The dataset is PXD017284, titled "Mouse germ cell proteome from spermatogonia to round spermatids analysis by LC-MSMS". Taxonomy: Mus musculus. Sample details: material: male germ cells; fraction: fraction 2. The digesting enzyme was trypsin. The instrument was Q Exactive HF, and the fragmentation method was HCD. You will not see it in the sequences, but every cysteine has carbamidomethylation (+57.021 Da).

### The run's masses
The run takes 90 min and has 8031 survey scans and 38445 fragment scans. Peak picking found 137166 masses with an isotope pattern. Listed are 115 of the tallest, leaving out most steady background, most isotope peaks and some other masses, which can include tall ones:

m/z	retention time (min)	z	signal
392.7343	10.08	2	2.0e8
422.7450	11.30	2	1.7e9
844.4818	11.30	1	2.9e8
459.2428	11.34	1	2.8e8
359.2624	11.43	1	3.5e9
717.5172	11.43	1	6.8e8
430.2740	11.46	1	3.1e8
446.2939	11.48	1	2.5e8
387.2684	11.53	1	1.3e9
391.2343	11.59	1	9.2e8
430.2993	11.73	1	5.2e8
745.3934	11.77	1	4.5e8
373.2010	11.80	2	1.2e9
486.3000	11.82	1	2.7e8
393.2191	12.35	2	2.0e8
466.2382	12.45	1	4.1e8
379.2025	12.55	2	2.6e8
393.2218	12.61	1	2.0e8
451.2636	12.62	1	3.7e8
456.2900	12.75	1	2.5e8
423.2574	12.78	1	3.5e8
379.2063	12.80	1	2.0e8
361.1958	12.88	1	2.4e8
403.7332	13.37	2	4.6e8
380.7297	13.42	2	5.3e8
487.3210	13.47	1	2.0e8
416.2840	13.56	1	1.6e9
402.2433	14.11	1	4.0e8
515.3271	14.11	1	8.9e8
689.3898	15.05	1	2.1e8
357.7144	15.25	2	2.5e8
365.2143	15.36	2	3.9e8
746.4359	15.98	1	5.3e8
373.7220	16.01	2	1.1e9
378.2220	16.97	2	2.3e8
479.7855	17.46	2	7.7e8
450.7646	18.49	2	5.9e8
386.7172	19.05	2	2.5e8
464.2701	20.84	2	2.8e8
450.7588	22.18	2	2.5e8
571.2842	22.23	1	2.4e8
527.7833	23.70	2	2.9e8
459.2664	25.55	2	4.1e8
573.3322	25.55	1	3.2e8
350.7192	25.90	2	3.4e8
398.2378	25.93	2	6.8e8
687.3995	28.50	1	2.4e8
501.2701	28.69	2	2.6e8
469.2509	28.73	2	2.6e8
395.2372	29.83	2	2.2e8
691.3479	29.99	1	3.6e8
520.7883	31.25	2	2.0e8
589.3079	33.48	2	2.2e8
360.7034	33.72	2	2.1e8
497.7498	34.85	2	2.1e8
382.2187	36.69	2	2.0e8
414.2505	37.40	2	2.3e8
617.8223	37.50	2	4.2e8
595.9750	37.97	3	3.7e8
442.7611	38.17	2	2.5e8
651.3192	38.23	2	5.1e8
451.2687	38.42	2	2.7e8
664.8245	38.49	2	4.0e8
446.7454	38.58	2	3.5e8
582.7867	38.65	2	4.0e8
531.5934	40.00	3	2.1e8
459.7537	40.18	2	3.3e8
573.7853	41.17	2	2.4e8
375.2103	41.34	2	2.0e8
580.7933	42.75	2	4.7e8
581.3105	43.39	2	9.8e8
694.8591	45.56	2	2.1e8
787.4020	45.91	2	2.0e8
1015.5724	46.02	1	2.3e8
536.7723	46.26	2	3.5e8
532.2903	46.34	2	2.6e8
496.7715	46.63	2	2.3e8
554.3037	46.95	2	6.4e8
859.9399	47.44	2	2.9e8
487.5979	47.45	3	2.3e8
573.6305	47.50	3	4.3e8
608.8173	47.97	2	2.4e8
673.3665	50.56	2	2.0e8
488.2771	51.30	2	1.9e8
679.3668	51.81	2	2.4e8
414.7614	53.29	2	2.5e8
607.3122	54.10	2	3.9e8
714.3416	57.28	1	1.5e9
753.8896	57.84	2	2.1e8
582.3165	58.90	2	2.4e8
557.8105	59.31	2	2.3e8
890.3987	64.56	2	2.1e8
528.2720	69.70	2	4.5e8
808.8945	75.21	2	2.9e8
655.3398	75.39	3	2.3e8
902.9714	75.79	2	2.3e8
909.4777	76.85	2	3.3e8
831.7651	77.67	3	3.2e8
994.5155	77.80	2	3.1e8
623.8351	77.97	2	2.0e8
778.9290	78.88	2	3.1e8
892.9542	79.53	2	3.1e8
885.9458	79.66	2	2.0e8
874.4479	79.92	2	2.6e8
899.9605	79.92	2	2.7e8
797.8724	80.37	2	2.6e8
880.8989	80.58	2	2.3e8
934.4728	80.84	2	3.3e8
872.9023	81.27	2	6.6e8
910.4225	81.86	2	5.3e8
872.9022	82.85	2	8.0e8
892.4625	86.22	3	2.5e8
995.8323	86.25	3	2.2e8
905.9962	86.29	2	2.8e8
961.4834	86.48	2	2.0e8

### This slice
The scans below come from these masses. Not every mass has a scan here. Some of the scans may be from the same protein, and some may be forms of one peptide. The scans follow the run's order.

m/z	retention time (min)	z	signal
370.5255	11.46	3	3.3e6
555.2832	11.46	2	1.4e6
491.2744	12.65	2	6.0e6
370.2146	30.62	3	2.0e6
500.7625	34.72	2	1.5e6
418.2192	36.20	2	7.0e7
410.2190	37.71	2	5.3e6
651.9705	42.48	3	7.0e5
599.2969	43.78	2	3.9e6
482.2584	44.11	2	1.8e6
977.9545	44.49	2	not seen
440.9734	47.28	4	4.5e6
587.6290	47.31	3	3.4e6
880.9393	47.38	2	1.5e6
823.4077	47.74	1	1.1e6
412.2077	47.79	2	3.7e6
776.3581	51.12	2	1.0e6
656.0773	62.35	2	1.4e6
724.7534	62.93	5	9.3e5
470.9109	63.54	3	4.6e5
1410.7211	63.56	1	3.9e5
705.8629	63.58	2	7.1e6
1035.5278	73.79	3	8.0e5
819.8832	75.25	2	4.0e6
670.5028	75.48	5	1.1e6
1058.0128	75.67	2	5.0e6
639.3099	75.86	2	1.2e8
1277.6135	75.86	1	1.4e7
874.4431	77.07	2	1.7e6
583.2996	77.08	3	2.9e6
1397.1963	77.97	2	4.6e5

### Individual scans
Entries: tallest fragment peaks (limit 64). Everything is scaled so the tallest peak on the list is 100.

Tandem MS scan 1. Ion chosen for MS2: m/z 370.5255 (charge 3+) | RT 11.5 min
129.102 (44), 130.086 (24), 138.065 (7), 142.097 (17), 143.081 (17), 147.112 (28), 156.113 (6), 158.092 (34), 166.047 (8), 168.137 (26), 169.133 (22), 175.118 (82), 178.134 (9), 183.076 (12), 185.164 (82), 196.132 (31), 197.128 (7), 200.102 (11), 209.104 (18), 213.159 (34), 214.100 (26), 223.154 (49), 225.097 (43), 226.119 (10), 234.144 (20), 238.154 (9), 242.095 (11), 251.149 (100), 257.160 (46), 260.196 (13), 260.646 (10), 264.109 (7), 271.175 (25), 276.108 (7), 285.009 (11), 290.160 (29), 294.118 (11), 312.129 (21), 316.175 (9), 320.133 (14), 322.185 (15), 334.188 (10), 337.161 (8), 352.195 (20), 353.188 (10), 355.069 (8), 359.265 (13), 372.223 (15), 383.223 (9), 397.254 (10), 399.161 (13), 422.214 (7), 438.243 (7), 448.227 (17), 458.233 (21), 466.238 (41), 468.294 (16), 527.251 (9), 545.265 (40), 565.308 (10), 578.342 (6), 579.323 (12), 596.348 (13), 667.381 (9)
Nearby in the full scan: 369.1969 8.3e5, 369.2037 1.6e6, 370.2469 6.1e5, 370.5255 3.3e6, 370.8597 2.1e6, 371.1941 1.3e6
Fragment assignments: 147.112 y1 | 234.144 y2 | 458.233 y4 | 545.265 y5 | 251.149 b2 | 352.195 b3 | 466.238 b4 | 565.308 b5 | 129.102 y1-H2O | 130.086 y1-NH3 | 353.188 y3-H2O | 527.251 y5-H2O | 334.188 b3-H2O | 448.227 b4-H2O | 223.154 a2 | 438.243 a4 | 294.118 internal-SSH-H2O | 312.129 internal-SSH | 399.161 internal-SSHS
Peptide call: HLTNVSSHSK (confidence 0.99)

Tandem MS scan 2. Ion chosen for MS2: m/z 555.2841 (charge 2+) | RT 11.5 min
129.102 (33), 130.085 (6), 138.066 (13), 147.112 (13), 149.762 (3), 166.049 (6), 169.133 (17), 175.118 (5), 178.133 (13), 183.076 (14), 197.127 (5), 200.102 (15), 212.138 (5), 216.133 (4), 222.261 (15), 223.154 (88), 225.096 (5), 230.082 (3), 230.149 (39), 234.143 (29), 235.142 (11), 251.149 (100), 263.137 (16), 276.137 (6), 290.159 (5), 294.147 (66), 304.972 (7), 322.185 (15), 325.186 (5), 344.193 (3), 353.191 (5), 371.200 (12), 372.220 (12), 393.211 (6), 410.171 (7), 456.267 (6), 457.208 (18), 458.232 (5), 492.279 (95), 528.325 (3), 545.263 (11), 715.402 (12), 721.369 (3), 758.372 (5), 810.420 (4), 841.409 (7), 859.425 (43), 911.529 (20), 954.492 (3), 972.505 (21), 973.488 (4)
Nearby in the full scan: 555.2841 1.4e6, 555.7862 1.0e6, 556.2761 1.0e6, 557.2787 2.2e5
Same neutral mass as scan 1, at another charge and at about the same time. The peaks in common include scan 1's b2, y1, y2, y4 and y5.
Fragment assignments: 147.112 y1 | 234.143 y2 | 371.200 y3 | 458.232 y4 | 545.263 y5 | 758.372 y7 | 859.425 y8 | 972.505 y9 | 251.149 b2 | 129.102 y1-H2O | 130.085 y1-NH3 | 216.133 y2-H2O | 353.191 y3-H2O | 841.409 y8-H2O | 954.492 y9-H2O | 721.369 b7-H2O | 223.154 a2 | 225.096 internal-SH
Peptide call: HLTNVSSHSK (confidence 0.99)

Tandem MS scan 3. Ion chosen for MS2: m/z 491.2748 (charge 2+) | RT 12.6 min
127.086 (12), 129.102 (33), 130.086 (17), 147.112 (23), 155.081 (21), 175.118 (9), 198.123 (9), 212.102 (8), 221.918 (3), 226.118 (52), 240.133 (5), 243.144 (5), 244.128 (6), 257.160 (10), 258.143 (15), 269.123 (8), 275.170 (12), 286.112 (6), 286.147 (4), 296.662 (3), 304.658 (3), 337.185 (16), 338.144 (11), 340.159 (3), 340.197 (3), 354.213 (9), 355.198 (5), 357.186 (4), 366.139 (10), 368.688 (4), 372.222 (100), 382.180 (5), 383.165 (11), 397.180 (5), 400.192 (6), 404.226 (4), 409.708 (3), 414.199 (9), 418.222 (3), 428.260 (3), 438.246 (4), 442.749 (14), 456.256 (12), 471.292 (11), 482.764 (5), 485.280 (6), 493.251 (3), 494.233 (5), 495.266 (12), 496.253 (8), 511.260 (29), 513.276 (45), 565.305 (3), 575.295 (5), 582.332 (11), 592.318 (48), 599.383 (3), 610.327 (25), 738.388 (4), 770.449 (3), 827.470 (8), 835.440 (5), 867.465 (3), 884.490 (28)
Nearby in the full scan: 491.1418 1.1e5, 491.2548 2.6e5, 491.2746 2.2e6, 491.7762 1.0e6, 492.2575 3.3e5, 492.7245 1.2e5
Fragment assignments: 147.112 y1 | 275.170 y3 | 244.128 b2 | 835.440 b8 | 418.222 b8++ | 129.102 y1-H2O | 130.086 y1-NH3 | 257.160 y3-H2O | 258.143 y3-NH3 | 226.118 b2-H2O | 409.708 b8-NH3++ | 482.764 p-NH3++
Peptide call: KDHPKTGAK (confidence 0.40); alternatively anything else (confidence 0.60)

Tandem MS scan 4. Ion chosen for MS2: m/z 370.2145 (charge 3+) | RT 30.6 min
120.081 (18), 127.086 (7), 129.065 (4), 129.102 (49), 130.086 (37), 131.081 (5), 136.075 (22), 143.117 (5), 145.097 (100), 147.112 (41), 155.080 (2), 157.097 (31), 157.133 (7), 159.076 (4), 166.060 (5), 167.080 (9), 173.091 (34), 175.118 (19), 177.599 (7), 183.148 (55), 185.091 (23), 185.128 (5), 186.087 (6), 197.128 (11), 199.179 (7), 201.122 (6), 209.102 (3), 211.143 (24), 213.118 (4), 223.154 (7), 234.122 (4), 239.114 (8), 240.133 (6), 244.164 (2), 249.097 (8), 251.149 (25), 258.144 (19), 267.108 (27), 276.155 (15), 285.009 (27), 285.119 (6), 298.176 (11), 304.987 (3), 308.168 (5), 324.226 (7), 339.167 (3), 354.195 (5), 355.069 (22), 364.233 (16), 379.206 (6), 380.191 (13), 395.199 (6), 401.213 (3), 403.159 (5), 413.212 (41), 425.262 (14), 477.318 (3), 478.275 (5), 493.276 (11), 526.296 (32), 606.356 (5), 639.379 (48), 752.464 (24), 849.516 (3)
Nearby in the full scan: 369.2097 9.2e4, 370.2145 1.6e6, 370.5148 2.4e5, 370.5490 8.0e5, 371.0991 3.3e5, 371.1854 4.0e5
Fragment assignments: 147.112 y1 | 276.155 y2 | 413.212 y3 | 526.296 y4 | 639.379 y5 | 752.464 y6 | 849.516 y7 | 425.262 y7++ | 173.091 b2 | 129.102 y1-H2O | 130.086 y1-NH3 | 258.144 y2-H2O | 395.199 y3-H2O | 155.080 b2-H2O | 339.167 b4-H2O | 145.097 a2 | 131.081 internal-AS-CO | 157.097 internal-SP-CO | 159.076 internal-AS | 167.080 internal-SP-H2O | 183.148 internal-PI-CO | 185.091 internal-SP | 211.143 internal-PI | 223.154 internal-LH-CO | 239.114 internal-HE-CO | 249.097 internal-HE-H2O | 251.149 internal-LH | 267.108 internal-HE | 298.176 internal-SPI | 324.226 internal-PII | 364.233 internal-ILH | 380.191 internal-LHE | 477.318 internal-IILH | 493.276 internal-ILHE
Peptide call: TASPIILHEK (confidence 0.99)

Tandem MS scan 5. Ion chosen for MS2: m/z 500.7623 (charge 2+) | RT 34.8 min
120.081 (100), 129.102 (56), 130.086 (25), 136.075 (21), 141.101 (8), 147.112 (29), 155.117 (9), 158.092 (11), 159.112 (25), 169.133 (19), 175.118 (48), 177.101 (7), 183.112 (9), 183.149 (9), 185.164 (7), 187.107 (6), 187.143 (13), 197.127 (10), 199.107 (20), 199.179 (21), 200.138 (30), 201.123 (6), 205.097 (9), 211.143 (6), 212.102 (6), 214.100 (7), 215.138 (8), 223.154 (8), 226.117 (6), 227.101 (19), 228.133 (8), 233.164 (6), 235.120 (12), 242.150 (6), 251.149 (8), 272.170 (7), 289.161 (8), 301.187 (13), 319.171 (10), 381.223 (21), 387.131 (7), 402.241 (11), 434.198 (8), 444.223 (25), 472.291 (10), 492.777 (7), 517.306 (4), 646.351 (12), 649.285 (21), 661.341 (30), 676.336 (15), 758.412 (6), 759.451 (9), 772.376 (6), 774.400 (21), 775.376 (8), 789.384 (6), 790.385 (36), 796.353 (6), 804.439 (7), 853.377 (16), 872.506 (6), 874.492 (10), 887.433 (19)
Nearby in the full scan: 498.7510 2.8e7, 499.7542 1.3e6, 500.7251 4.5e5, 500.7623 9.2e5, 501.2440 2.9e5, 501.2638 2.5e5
Fragment assignments: 175.118 y1 | 289.161 y2 | 402.241 y3 | 661.341 y5 | 790.385 y6 | 887.433 y7 | 444.223 y7++ | 211.143 b2 | 158.092 y1-NH3 | 772.376 y6-H2O | 183.149 a2 | 387.131 internal-PEC
Peptide call: LPECVINR (confidence 0.99)

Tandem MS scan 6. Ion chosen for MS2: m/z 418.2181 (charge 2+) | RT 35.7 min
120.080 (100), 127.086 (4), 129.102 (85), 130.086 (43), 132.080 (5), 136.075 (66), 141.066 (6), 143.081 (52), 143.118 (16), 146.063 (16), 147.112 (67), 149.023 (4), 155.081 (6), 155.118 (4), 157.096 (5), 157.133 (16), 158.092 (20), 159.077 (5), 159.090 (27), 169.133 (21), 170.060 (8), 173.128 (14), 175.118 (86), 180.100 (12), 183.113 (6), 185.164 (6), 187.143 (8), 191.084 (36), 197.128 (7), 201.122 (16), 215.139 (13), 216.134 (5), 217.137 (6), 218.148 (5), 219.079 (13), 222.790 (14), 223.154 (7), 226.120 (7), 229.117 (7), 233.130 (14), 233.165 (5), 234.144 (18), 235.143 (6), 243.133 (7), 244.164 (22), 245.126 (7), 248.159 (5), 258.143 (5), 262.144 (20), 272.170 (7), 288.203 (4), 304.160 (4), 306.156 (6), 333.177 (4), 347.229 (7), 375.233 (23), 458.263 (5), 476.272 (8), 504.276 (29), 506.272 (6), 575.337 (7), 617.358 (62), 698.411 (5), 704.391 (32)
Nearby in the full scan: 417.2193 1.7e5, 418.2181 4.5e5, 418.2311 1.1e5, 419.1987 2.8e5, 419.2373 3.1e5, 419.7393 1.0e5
Fragment assignments: 175.118 y1 | 304.160 y2 | 617.358 y5 | 704.391 y6 | 219.079 b2 | 158.092 y1-NH3 | 191.084 a2
Peptide call: MSSLLER (confidence 0.45); alternatively MSEILSR (confidence 0.15); alternatively anything else (confidence 0.40)
The fragments do not clearly separate these candidates.

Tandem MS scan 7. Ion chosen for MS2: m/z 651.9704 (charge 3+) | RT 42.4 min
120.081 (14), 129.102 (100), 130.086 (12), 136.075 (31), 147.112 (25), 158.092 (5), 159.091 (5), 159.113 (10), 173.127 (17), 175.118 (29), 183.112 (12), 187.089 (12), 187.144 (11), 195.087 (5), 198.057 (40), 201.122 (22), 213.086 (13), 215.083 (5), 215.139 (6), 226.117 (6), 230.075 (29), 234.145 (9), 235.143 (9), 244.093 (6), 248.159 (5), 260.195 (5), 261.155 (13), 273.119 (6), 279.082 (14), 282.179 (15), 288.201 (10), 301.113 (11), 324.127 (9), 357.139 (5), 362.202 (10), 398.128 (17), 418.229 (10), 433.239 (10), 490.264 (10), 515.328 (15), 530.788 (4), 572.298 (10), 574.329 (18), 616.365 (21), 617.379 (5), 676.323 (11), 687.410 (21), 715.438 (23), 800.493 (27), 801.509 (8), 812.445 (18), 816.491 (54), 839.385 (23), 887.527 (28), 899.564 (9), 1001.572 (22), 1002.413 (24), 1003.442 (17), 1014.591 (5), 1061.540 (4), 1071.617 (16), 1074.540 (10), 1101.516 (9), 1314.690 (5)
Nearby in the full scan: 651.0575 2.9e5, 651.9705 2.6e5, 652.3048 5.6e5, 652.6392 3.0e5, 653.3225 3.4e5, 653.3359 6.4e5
Fragment assignments: 147.112 y1 | 234.145 y2 | 418.229 y4 | 574.329 y5 | 687.410 y6 | 800.493 y7 | 899.564 y8 | 1014.591 y9 | 1071.617 y10 | 1314.690 y12 | 279.082 b2 | 129.102 y1-H2O | 130.086 y1-NH3 | 215.083 b2-CH4SO
Peptide call: M[Oxidation]METMDQGDVIIRPSSK (confidence 0.50); alternatively MM[Oxidation]ETMDQGDVIIRPSSK (confidence 0.45)
Localization is not certain.

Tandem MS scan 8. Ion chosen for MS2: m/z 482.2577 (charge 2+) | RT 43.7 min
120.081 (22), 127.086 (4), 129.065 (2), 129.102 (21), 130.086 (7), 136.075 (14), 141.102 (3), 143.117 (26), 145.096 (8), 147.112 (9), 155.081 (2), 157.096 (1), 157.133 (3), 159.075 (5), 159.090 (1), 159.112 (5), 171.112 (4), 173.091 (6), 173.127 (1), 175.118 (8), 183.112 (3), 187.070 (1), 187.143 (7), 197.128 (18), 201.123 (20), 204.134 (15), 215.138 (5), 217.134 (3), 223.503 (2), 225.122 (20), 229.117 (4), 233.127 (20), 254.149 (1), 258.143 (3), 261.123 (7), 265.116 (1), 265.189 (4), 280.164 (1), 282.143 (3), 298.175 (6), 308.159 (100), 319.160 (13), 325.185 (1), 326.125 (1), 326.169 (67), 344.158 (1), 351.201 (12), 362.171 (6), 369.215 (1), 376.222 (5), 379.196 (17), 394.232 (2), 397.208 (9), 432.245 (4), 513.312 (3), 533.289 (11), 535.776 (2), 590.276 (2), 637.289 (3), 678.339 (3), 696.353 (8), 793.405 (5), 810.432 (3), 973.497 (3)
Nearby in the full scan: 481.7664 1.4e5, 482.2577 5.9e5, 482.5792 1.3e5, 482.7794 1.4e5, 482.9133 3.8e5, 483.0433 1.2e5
Fragment assignments: 147.112 y1 | 432.245 y4 | 298.175 b3 | 369.215 b4 | 129.102 y1-H2O | 130.086 y1-NH3 | 280.164 b3-H2O | 351.201 b4-H2O | 157.096 a2 | 136.075 Imm-Y
Peptide call: [Acetyl]-AAIAYGLDK (confidence 0.35); alternatively [Acetyl]-AALAYGLDK (confidence 0.35); alternatively anything else (confidence 0.30)
These differ only by I and L, which have the same mass.

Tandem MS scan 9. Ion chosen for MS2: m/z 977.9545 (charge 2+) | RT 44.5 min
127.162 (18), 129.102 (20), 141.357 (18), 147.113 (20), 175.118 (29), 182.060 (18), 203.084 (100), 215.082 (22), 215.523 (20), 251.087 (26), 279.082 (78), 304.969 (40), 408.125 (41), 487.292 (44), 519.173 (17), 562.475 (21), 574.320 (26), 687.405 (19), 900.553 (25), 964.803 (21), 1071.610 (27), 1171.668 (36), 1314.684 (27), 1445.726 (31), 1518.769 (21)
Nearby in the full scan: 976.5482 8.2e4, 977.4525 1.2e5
Fragment assignments: 147.113 y1 | 574.320 y5 | 687.405 y6 | 1071.610 y10 | 1314.684 y12 | 1445.726 y13 | 279.082 b2 | 408.125 b3 | 129.102 y1-H2O | 215.082 b2-CH4SO | 251.087 a2
Peptide call: M[Oxidation]METMDQGDVIIRPSSK at M+1 (confidence 0.50); alternatively MM[Oxidation]ETMDQGDVIIRPSSK at M+1 (confidence 0.45)
Localization is not certain.

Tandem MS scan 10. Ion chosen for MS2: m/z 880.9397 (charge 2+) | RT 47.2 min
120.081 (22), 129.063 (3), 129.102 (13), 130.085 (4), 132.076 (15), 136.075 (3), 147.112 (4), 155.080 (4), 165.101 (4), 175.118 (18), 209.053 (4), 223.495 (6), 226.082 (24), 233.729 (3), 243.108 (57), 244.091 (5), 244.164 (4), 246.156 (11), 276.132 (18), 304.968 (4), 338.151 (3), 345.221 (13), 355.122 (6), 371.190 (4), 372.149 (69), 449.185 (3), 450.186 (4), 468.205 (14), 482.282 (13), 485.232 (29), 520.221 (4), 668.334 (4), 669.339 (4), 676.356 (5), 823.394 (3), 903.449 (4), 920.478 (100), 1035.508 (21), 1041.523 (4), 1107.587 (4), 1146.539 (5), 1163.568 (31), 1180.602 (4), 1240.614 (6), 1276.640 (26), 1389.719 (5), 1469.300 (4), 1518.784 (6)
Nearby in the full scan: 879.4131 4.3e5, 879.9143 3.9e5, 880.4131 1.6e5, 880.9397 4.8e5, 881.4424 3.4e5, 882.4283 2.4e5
Fragment assignments: 175.118 y1 | 246.156 y2 | 345.221 y3 | 482.282 y4 | 676.356 y6 | 920.478 y8 | 1035.508 y9 | 1163.568 y10 | 1276.640 y11 | 1389.719 y12 | 1518.784 y13 | 243.108 b2 | 372.149 b3 | 485.232 b4 | 903.449 y8-NH3 | 1146.539 y10-NH3 | 226.082 b2-NH3 | 355.122 b3-NH3 | 468.205 b4-NH3 | 823.394 b7-H2O | 244.091 internal-QD | 371.190 internal-QEL | 120.081 Imm-F
Peptide call: NQELIQDPFGHHVAR (confidence 0.99)

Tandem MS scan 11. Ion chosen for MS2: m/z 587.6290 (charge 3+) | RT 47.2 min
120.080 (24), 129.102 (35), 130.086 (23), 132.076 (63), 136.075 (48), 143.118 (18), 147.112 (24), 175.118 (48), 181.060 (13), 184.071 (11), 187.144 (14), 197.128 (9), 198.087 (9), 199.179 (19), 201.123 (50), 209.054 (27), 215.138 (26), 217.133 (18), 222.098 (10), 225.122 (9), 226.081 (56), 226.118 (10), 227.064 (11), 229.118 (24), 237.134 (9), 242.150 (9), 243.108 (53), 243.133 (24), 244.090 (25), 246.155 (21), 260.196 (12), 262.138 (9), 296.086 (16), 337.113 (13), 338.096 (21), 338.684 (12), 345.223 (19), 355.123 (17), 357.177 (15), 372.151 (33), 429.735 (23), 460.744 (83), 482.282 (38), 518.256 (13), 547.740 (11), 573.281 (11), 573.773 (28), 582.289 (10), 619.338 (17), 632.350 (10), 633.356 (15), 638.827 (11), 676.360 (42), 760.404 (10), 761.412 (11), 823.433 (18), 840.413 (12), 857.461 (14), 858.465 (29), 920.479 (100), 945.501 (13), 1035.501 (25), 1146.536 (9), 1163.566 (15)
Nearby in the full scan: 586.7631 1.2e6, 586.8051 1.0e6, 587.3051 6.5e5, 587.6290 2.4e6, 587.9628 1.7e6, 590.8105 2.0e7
Same neutral mass as scan 10, at another charge and at about the same time. Recurring here: that scan's y1, y2, y3, y4, y6, y8, y9 and y10.
Fragment assignments: 175.118 y1 | 246.155 y2 | 345.223 y3 | 482.282 y4 | 619.338 y5 | 676.360 y6 | 338.684 y6++ | 823.433 y7 | 920.479 y8 | 460.744 y8++ | 1035.501 y9 | 518.256 y9++ | 1163.566 y10 | 582.289 y10++ | 638.827 y11++ | 243.108 b2 | 372.151 b3 | 1146.536 y10-NH3 | 573.281 y10-H2O++ | 573.773 y10-NH3++ | 226.081 b2-NH3 | 355.123 b3-NH3 | 215.138 internal-EL-CO | 225.122 internal-EL-H2O | 237.134 internal-HV | 242.150 internal-IQ | 243.133 internal-EL | 244.090 internal-QD | 357.177 internal-IQD | 120.080 Imm-F
Peptide call: NQELIQDPFGHHVAR (confidence 0.99)

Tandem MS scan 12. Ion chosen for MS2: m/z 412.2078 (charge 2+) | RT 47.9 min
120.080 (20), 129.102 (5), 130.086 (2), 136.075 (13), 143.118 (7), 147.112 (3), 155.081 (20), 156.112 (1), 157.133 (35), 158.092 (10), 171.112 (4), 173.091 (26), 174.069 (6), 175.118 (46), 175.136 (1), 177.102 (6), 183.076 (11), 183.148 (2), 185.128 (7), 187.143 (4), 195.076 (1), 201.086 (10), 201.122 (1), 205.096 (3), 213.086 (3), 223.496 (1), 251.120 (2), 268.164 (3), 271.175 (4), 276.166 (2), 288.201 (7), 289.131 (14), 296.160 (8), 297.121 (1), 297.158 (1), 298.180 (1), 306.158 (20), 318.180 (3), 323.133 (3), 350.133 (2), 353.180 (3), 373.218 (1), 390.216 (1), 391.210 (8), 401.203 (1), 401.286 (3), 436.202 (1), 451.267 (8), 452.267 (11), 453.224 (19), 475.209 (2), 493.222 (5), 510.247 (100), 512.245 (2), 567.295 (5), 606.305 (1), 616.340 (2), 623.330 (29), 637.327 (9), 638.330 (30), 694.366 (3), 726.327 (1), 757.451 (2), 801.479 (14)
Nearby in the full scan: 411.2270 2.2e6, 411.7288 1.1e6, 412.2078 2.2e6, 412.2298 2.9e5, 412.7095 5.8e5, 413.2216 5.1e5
Fragment assignments: 175.118 y1 | 306.158 y2 | 453.224 y3 | 510.247 y4 | 623.330 y5 | 694.366 y6 | 201.086 b2 | 158.092 y1-NH3 | 289.131 y2-NH3 | 436.202 y3-NH3 | 493.222 y4-NH3 | 606.305 y5-NH3 | 183.076 b2-H2O | 296.160 b3-H2O | 353.180 b4-H2O | 173.091 a2 | 143.118 internal-LG-CO | 157.133 internal-AL-CO | 171.112 internal-LG | 177.102 internal-GF-CO | 185.128 internal-AL | 205.096 internal-GF | 318.180 internal-LGF | 120.080 Imm-F
Peptide call: EALGFMR (confidence 0.99)

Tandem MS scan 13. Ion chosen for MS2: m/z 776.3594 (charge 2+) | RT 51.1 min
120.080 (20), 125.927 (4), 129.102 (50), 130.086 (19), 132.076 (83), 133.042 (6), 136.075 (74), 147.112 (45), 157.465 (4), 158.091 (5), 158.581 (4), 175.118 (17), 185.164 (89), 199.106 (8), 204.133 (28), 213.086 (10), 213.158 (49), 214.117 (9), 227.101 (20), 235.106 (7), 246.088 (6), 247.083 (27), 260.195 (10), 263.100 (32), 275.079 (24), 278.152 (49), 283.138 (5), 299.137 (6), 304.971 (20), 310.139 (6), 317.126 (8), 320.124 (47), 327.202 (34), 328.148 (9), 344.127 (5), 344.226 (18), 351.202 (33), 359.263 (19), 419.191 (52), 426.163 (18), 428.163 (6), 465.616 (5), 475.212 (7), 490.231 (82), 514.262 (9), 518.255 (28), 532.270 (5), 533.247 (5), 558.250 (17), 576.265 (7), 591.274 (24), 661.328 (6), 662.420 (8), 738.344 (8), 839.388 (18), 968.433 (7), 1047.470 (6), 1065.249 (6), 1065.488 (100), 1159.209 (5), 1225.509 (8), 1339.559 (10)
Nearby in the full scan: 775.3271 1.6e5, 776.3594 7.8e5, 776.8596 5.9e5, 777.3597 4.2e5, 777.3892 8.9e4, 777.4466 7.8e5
Fragment assignments: 147.112 y1 | 278.152 y2 | 490.231 y4 | 591.274 y5 | 738.344 y6 | 839.388 y7 | 968.433 y8 | 1065.488 y9 | 533.247 y9++ | 1225.509 y10 | 1339.559 y11 | 213.158 b2 | 327.202 b3 | 129.102 y1-H2O | 130.086 y1-NH3 | 1047.470 y9-H2O | 185.164 a2 | 199.106 internal-TP | 213.086 internal-PD | 214.117 internal-VN | 227.101 internal-PE | 247.083 internal-NC-CO | 275.079 internal-NC | 310.139 internal-PET-H2O | 328.148 internal-PET | 344.127 internal-PDM | 576.265 internal-PETFT | 120.080 Imm-F | 133.042 Imm-C(cam)
Peptide call: LVNCPETFTPDMK (confidence 0.99)

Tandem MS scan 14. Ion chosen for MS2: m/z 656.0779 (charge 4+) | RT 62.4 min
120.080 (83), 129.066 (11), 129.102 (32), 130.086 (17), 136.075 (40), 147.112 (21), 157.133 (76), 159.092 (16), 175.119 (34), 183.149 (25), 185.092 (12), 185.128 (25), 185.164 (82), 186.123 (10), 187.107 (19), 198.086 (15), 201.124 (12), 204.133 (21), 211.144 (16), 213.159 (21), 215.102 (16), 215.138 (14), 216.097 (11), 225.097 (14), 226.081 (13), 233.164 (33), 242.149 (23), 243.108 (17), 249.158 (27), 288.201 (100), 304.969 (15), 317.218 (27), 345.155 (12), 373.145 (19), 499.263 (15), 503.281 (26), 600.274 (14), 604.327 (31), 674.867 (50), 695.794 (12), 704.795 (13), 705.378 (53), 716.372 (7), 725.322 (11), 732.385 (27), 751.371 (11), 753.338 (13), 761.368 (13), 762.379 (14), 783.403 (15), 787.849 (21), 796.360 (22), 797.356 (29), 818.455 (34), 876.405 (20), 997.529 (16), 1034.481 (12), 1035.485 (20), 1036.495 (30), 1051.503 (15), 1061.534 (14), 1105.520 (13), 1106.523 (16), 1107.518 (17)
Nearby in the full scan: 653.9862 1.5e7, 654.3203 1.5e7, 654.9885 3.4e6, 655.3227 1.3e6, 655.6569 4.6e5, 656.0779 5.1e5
Fragment assignments: 147.112 y1 | 204.133 y2 | 317.218 y3 | 503.281 y5 | 604.327 y6 | 705.378 y7 | 818.455 y8 | 1061.534 y20++ | 185.128 b2 | 242.149 b3 | 753.338 b15++ | 129.102 y1-H2O | 130.086 y1-NH3 | 186.123 y2-H2O | 187.107 y2-NH3 | 787.849 b16-H2O++ | 157.133 a2
Peptide call: ALGAADLMEHHSGSQSPLLTTGELGK at M+1 (confidence 0.90)

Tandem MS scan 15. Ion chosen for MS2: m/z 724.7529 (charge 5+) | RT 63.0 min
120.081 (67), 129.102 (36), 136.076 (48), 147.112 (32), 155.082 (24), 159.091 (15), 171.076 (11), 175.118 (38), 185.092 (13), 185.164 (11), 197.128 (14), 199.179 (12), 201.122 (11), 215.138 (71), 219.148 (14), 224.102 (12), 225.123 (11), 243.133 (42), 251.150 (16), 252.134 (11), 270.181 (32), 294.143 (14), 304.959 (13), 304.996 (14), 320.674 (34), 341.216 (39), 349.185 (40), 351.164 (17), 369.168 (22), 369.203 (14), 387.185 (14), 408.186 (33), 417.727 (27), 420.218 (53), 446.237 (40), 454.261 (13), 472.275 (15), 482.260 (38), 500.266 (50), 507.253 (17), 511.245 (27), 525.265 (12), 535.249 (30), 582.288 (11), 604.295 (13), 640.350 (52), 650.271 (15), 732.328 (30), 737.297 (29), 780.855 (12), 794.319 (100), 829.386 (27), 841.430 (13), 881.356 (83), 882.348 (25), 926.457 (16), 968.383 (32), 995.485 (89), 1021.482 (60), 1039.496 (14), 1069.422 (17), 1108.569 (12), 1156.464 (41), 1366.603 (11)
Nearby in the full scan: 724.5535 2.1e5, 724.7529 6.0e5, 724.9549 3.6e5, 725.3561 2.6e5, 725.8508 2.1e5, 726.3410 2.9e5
Fragment assignments: 175.118 y1 | 420.218 y4 | 535.249 y5 | 650.271 y6 | 737.297 y7 | 794.319 y8 | 881.356 y9 | 968.383 y10 | 1069.422 y11 | 1156.464 y12 | 1366.603 y14 | 732.328 y15++ | 780.855 y16++ | 829.386 y17++ | 243.133 b2 | 387.185 b4 | 500.266 b5 | 225.123 b2-H2O | 369.168 b4-H2O | 482.260 b5-H2O | 215.138 a2 | 472.275 a5 | 155.082 internal-GP | 185.092 internal-PS | 201.122 internal-LS | 252.134 internal-GPP | 349.185 internal-GPPP | 446.237 internal-PPPPG | 525.265 internal-PSGPSV
Peptide call: ELSGLPSGPSVGSGPPPPPPGPPPPPISTSSGSDDSASR at M+1 (confidence 0.90)

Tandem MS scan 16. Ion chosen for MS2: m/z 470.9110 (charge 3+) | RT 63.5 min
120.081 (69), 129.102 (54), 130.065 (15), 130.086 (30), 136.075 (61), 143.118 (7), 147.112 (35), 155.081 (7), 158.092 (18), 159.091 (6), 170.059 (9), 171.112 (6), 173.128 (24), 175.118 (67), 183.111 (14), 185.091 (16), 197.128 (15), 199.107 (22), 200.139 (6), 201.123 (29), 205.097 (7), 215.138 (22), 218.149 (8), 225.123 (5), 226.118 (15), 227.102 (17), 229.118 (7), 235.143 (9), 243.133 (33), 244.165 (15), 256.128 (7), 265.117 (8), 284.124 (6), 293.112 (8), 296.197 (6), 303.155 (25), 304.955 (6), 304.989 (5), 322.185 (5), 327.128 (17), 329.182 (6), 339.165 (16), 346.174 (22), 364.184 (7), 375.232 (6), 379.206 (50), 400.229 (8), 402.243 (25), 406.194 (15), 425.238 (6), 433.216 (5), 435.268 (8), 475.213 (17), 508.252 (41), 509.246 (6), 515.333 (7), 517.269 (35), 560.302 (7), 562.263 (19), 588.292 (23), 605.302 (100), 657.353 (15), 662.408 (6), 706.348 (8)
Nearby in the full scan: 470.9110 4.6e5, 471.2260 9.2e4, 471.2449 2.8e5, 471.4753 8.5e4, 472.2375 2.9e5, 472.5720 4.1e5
Fragment assignments: 175.118 y1 | 322.185 y2 | 379.206 y3 | 508.252 y4 | 605.302 y5 | 303.155 y5++ | 706.348 y6 | 433.216 y11+++ | 243.133 b2 | 406.194 b3 | 158.092 y1-NH3 | 225.123 b2-H2O | 215.138 a2 | 171.112 internal-TP-CO | 173.128 internal-VT-CO | 183.111 internal-VT-H2O | 199.107 internal-TP | 201.123 internal-VT | 205.097 internal-GF | 227.102 internal-PE | 265.117 internal-EY-CO | 284.124 internal-PEG | 293.112 internal-EY | 346.174 internal-YVT-H2O | 364.184 internal-YVT | 120.081 Imm-F | 136.075 Imm-Y
Peptide call: IEYVTVTPEGFR (confidence 0.99)

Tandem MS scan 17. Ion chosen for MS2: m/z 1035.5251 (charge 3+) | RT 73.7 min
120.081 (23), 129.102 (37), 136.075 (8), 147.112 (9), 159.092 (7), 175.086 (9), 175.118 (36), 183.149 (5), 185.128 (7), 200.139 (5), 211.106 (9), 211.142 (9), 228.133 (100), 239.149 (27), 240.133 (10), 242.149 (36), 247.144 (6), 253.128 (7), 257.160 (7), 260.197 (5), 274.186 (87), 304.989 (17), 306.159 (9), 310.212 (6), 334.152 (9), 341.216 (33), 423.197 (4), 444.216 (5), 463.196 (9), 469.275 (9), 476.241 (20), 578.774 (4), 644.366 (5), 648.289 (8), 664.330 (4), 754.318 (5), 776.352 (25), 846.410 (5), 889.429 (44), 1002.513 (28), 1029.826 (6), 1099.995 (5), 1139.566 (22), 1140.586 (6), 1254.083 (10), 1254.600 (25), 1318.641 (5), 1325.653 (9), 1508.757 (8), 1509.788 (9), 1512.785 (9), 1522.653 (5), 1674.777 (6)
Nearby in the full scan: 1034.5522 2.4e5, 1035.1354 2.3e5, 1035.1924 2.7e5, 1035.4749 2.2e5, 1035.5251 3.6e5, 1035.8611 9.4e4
Fragment assignments: 175.118 y1 | 274.186 y2 | 476.241 y4 | 648.289 y6 | 776.352 y7 | 889.429 y8 | 1002.513 y9 | 1139.566 y10 | 1325.653 y11 | 1099.995 y19++ | 1254.600 y22++ | 1318.641 y23++ | 228.133 b2 | 341.216 b3 | 469.275 b4 | 257.160 y2-NH3 | 211.106 b2-NH3 | 200.139 a2 | 183.149 internal-PL-CO | 211.142 internal-PL | 242.149 internal-QL | 310.212 internal-PLV | 159.092 Imm-W
Peptide call: VQLQKPLVLN[Deamidated]EADNTDWHLLQGDSDVR (confidence 0.45); alternatively VQLQKPLVLNEADN[Deamidated]TDWHLLQGDSDVR (confidence 0.45)
Localization is not certain.

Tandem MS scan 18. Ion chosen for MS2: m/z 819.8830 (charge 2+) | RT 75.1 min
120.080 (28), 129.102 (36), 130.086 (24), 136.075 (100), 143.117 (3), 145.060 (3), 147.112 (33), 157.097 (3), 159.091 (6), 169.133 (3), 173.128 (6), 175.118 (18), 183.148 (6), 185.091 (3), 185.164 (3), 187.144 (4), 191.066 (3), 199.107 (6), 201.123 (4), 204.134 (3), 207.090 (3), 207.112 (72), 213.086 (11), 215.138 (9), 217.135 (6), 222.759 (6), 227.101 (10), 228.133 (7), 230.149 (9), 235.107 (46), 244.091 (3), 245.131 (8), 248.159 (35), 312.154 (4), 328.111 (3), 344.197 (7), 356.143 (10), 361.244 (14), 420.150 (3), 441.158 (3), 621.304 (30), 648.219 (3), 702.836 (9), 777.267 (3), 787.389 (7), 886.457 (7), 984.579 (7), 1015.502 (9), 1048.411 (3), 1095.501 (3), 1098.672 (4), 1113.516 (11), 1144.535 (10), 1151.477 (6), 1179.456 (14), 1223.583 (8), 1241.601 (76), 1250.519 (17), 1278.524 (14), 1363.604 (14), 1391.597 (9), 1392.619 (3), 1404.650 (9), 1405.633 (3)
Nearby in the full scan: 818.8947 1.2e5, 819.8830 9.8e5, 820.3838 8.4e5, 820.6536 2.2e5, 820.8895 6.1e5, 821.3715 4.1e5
Fragment assignments: no assignments
Peptide call: unknown

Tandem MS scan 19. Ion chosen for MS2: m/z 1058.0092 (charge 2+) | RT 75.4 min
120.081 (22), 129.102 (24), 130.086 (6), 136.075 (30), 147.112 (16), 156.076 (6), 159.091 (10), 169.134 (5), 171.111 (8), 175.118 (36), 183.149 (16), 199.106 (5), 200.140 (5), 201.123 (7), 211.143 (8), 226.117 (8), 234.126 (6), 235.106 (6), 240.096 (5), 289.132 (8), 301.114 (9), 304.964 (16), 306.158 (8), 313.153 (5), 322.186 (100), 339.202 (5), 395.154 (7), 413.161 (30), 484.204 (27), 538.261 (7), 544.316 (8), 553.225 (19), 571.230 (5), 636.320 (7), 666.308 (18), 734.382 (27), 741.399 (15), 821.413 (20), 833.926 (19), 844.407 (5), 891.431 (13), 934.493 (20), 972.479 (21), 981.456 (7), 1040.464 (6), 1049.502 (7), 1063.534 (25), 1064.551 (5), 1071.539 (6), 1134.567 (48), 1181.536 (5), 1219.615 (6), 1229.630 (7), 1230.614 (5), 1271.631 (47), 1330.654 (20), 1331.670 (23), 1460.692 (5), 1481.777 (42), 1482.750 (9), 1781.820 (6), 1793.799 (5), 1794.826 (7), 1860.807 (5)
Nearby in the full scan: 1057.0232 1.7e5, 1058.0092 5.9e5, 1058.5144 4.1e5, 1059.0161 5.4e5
Fragment assignments: no assignments
Peptide call: not identified

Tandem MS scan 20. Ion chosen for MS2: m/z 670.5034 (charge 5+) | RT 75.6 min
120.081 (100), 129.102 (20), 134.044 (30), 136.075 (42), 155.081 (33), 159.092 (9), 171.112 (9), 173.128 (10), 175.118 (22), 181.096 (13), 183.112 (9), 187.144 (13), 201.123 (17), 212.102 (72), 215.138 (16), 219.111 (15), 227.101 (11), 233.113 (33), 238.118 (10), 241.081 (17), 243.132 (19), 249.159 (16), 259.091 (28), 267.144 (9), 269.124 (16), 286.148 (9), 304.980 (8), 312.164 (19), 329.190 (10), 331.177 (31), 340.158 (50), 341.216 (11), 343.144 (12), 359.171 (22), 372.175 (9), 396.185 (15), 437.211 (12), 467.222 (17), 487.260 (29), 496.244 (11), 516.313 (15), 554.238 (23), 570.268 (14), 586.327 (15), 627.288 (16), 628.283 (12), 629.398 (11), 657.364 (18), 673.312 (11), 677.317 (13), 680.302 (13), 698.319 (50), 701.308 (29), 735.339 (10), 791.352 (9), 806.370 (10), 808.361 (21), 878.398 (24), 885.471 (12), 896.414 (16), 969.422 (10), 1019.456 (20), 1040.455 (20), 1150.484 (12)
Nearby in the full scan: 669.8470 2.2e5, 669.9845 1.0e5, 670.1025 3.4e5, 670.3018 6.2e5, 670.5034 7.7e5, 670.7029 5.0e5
Fragment assignments: 134.044 y1 | 233.113 y2 | 677.317 b7 | 808.361 b8 | 1019.456 b11 | 1150.484 b12 | 791.352 b8-NH3 | 249.159 a2 | 212.102 internal-PGG | 269.124 internal-PGGG | 340.158 internal-PGGGA | 343.144 internal-GGMP | 359.171 internal-PGGF | 372.175 internal-IEE | 396.185 internal-PPSGG | 437.211 internal-PGGGAP | 467.222 internal-PPSGGA | 120.081 Imm-F | 136.075 Imm-Y
Peptide call: LYQSAGGMPGGMPGGFPGGGAPPSGGASSGPTIEEVD at M+2 (confidence 0.60); alternatively anything else (confidence 0.40)

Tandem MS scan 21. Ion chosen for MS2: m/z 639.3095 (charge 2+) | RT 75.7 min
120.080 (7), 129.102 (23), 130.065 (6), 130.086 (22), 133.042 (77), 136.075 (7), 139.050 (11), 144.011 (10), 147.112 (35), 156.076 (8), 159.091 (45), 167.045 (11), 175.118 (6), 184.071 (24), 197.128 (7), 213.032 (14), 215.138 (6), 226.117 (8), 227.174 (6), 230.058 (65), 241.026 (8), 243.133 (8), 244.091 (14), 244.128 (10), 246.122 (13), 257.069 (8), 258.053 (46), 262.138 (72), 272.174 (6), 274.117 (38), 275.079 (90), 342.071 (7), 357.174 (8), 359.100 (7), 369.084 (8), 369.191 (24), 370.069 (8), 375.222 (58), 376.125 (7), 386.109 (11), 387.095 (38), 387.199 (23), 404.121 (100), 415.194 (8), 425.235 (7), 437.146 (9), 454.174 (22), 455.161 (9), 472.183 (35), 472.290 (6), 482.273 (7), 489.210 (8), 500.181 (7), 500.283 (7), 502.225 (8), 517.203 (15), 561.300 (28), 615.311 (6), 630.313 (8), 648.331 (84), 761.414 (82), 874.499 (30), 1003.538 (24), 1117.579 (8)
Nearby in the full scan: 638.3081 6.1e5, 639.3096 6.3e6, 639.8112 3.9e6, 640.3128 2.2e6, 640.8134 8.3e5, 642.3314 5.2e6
Fragment assignments: 147.112 y1 | 262.138 y2 | 375.222 y3 | 561.300 y4 | 648.331 y5 | 761.414 y6 | 874.499 y7 | 1003.538 y8 | 1117.579 y9 | 275.079 b2 | 404.121 b3 | 517.203 b4 | 129.102 y1-H2O | 130.086 y1-NH3 | 244.128 y2-H2O | 257.069 b2-H2O | 258.053 b2-NH3 | 386.109 b3-H2O | 387.095 b3-NH3 | 500.181 b4-NH3 | 133.042 a1 | 376.125 a3 | 489.210 a4 | 215.138 internal-EI-CO | 227.174 internal-II | 243.133 internal-EI | 244.091 internal-NE | 246.122 internal-SW-CO | 274.117 internal-SW | 357.174 internal-NEI | 369.191 internal-ISW-H2O | 387.199 internal-ISW | 415.194 internal-WLD | 500.283 internal-IISW | 502.225 internal-SWLD | 159.091 Imm-W
Peptide call: CNEIISWLDK (confidence 0.99)

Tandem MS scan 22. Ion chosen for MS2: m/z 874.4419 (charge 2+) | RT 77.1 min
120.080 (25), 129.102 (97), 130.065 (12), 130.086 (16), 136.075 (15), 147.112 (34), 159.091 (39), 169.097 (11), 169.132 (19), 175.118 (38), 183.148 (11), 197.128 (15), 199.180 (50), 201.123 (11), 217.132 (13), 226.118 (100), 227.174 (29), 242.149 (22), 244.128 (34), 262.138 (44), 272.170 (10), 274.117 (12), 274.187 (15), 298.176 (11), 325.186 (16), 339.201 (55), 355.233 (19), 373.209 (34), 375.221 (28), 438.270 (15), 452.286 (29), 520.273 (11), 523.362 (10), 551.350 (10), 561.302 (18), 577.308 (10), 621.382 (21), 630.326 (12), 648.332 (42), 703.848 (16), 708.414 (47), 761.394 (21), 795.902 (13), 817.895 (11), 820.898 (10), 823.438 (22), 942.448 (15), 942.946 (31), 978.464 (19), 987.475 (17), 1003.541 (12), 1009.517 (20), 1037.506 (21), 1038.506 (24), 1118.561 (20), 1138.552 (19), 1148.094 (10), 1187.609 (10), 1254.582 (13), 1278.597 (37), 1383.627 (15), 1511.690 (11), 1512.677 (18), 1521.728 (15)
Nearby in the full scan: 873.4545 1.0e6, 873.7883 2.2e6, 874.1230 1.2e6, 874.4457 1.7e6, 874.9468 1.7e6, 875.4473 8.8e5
Against scan 21, the neutral mass is about 470.26 Da heavier. Shared peaks include that scan's y1, y2, y3, y4, y5 and y8. Shifted by that mass: scan 21's b4 to 987.475 (b8 here).
Fragment assignments: 147.112 y1 | 262.138 y2 | 375.221 y3 | 561.302 y4 | 648.332 y5 | 1003.541 y8 | 1118.561 y9 | 1278.597 y10 | 703.848 y11++ | 1521.728 y12 | 227.174 b2 | 630.326 b5 | 987.475 b8 | 129.102 y1-H2O | 130.086 y1-NH3 | 244.128 y2-H2O | 452.286 b4-H2O | 199.180 a2 | 159.091 Imm-W
Peptide call: ILDKCN[Deamidated]EIISWLDK (confidence 0.99)

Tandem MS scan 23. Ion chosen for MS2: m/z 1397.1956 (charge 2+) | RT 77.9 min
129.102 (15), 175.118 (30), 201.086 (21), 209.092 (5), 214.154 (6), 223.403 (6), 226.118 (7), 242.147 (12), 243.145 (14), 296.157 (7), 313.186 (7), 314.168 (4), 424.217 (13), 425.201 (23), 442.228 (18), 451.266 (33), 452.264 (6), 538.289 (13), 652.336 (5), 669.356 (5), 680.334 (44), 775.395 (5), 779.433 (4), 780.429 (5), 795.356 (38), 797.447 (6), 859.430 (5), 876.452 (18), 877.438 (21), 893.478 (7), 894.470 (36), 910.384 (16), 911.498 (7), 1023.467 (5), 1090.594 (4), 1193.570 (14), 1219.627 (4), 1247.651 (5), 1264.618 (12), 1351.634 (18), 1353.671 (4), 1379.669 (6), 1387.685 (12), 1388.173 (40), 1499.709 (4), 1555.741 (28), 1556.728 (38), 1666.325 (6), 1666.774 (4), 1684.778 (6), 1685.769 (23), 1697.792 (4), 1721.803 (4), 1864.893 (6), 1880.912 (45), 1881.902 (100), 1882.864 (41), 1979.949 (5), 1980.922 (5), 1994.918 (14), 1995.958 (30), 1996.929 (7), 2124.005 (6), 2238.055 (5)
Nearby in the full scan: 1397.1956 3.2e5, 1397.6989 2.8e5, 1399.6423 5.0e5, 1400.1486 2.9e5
Fragment assignments: 175.118 y1 | 451.266 y3 | 680.334 y5 | 795.356 y6 | 910.384 y7 | 1023.467 y8 | 1193.570 y10 | 1264.618 y11 | 1351.634 y12 | 1555.741 y14 | 1684.778 y15 | 1880.912 y17 | 1994.918 y18 | 242.147 b2 | 313.186 b3 | 442.228 b4 | 669.356 b6 | 797.447 b7 | 911.498 b8 | 1666.774 y15-H2O | 296.157 b3-NH3 | 424.217 b4-H2O | 425.201 b4-NH3 | 538.289 b5-NH3 | 652.336 b6-NH3 | 779.433 b7-H2O | 780.429 b7-NH3 | 893.478 b8-H2O | 894.470 b8-NH3 | 1090.594 b10-NH3 | 1219.627 b11-NH3 | 876.452 b17-NH3++ | 214.154 a2 | 1387.685 p-NH3++ | 201.086 internal-AE | 243.145 internal-NK | 314.168 internal-LAE | 1685.769 y15 isotope | 1881.902 y17 isotope
Peptide call: QLAELNKNPVEGFSAGLIDDNDLYR at M+2 (confidence 0.99)

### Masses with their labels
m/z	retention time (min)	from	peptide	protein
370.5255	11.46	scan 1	HLTNVSSHSK	Arhgap10
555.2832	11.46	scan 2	HLTNVSSHSK	Arhgap10
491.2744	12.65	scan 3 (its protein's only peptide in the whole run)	KDHPKTGAK (only a guess)	Apbb2, if the peptide is right (rests on one peptide)
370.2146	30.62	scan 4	TASPIILHEK	Med1
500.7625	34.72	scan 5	LPECVINR	Arhgap10
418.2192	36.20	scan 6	MSSLLER (only a guess)	Med1, if the peptide is right
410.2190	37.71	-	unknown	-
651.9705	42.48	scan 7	M[Oxidation]METMDQGDVIIRPSSK (site uncertain)	Supt6h
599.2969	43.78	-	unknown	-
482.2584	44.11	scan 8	[Acetyl]-AAIAYGLDK (only a guess)	Hspa8 (or a close relative), if the peptide is right
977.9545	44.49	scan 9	M[Oxidation]METMDQGDVIIRPSSK at M+1 (site uncertain)	Supt6h
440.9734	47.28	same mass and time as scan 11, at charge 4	NQELIQDPFGHHVAR	Nop9
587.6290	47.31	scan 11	NQELIQDPFGHHVAR	Nop9
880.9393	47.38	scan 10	NQELIQDPFGHHVAR	Nop9
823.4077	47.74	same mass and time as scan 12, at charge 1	EALGFMR	Supt6h
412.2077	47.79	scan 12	EALGFMR	Supt6h
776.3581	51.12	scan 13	LVNCPETFTPDMK	Pdpr
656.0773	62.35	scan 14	ALGAADLMEHHSGSQSPLLTTGELGK at M+1	Med1
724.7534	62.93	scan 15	ELSGLPSGPSVGSGPPPPPPGPPPPPISTSSGSDDSASR at M+1	Cap1
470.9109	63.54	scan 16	IEYVTVTPEGFR	Supt6h
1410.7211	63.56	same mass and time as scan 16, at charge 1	IEYVTVTPEGFR	Supt6h
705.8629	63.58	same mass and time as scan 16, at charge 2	IEYVTVTPEGFR	Supt6h
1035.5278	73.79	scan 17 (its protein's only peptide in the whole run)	VQLQKPLVLN[Deamidated]EADNTDWHLLQGDSDVR (site uncertain)	Spint1 (rests on one peptide)
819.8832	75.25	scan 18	unknown	-
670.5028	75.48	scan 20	LYQSAGGMPGGMPGGFPGGGAPPSGGASSGPTIEEVD at M+2 (uncertain)	Hspa8, if the peptide is right
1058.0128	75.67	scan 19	unknown	-
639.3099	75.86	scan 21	CNEIISWLDK	Hspa8
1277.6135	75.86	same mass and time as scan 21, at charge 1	CNEIISWLDK	Hspa8
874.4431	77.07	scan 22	ILDKCN[Deamidated]EIISWLDK	Hspa8
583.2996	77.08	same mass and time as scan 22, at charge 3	ILDKCN[Deamidated]EIISWLDK	Hspa8
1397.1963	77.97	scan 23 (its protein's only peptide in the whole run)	QLAELNKNPVEGFSAGLIDDNDLYR at M+2	Ube2g1 (rests on one peptide)

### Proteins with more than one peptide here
- Scans 1, 2 and 5: 2 peptides of Rho GTPase-activating protein 10 (Arhgap10, Q6Y5D8). These scans cover residues 516-525 and 724-731 of its 786 residues.
- Scans 4 and 14: 2 peptides of Mediator of RNA polymerase II transcription subunit 1 (Med1, Q925J9). These scans cover residues 236-245 and 940-965 of its 1575 residues. Scan 6 may belong here too.
- Scans 7, 9, 12 and 16: 3 peptides of Transcription elongation factor SPT6 (Supt6h, Q62383). These scans cover residues 361-367, 1346-1362 and 1484-1495 of its 1726 residues.
- Scans 21 and 22: 2 peptides of Heat shock cognate 71 kDa protein (Hspa8, P63017). These scans cover residues 570-583 of its 646 residues. Scans 8 and 20 may belong here too.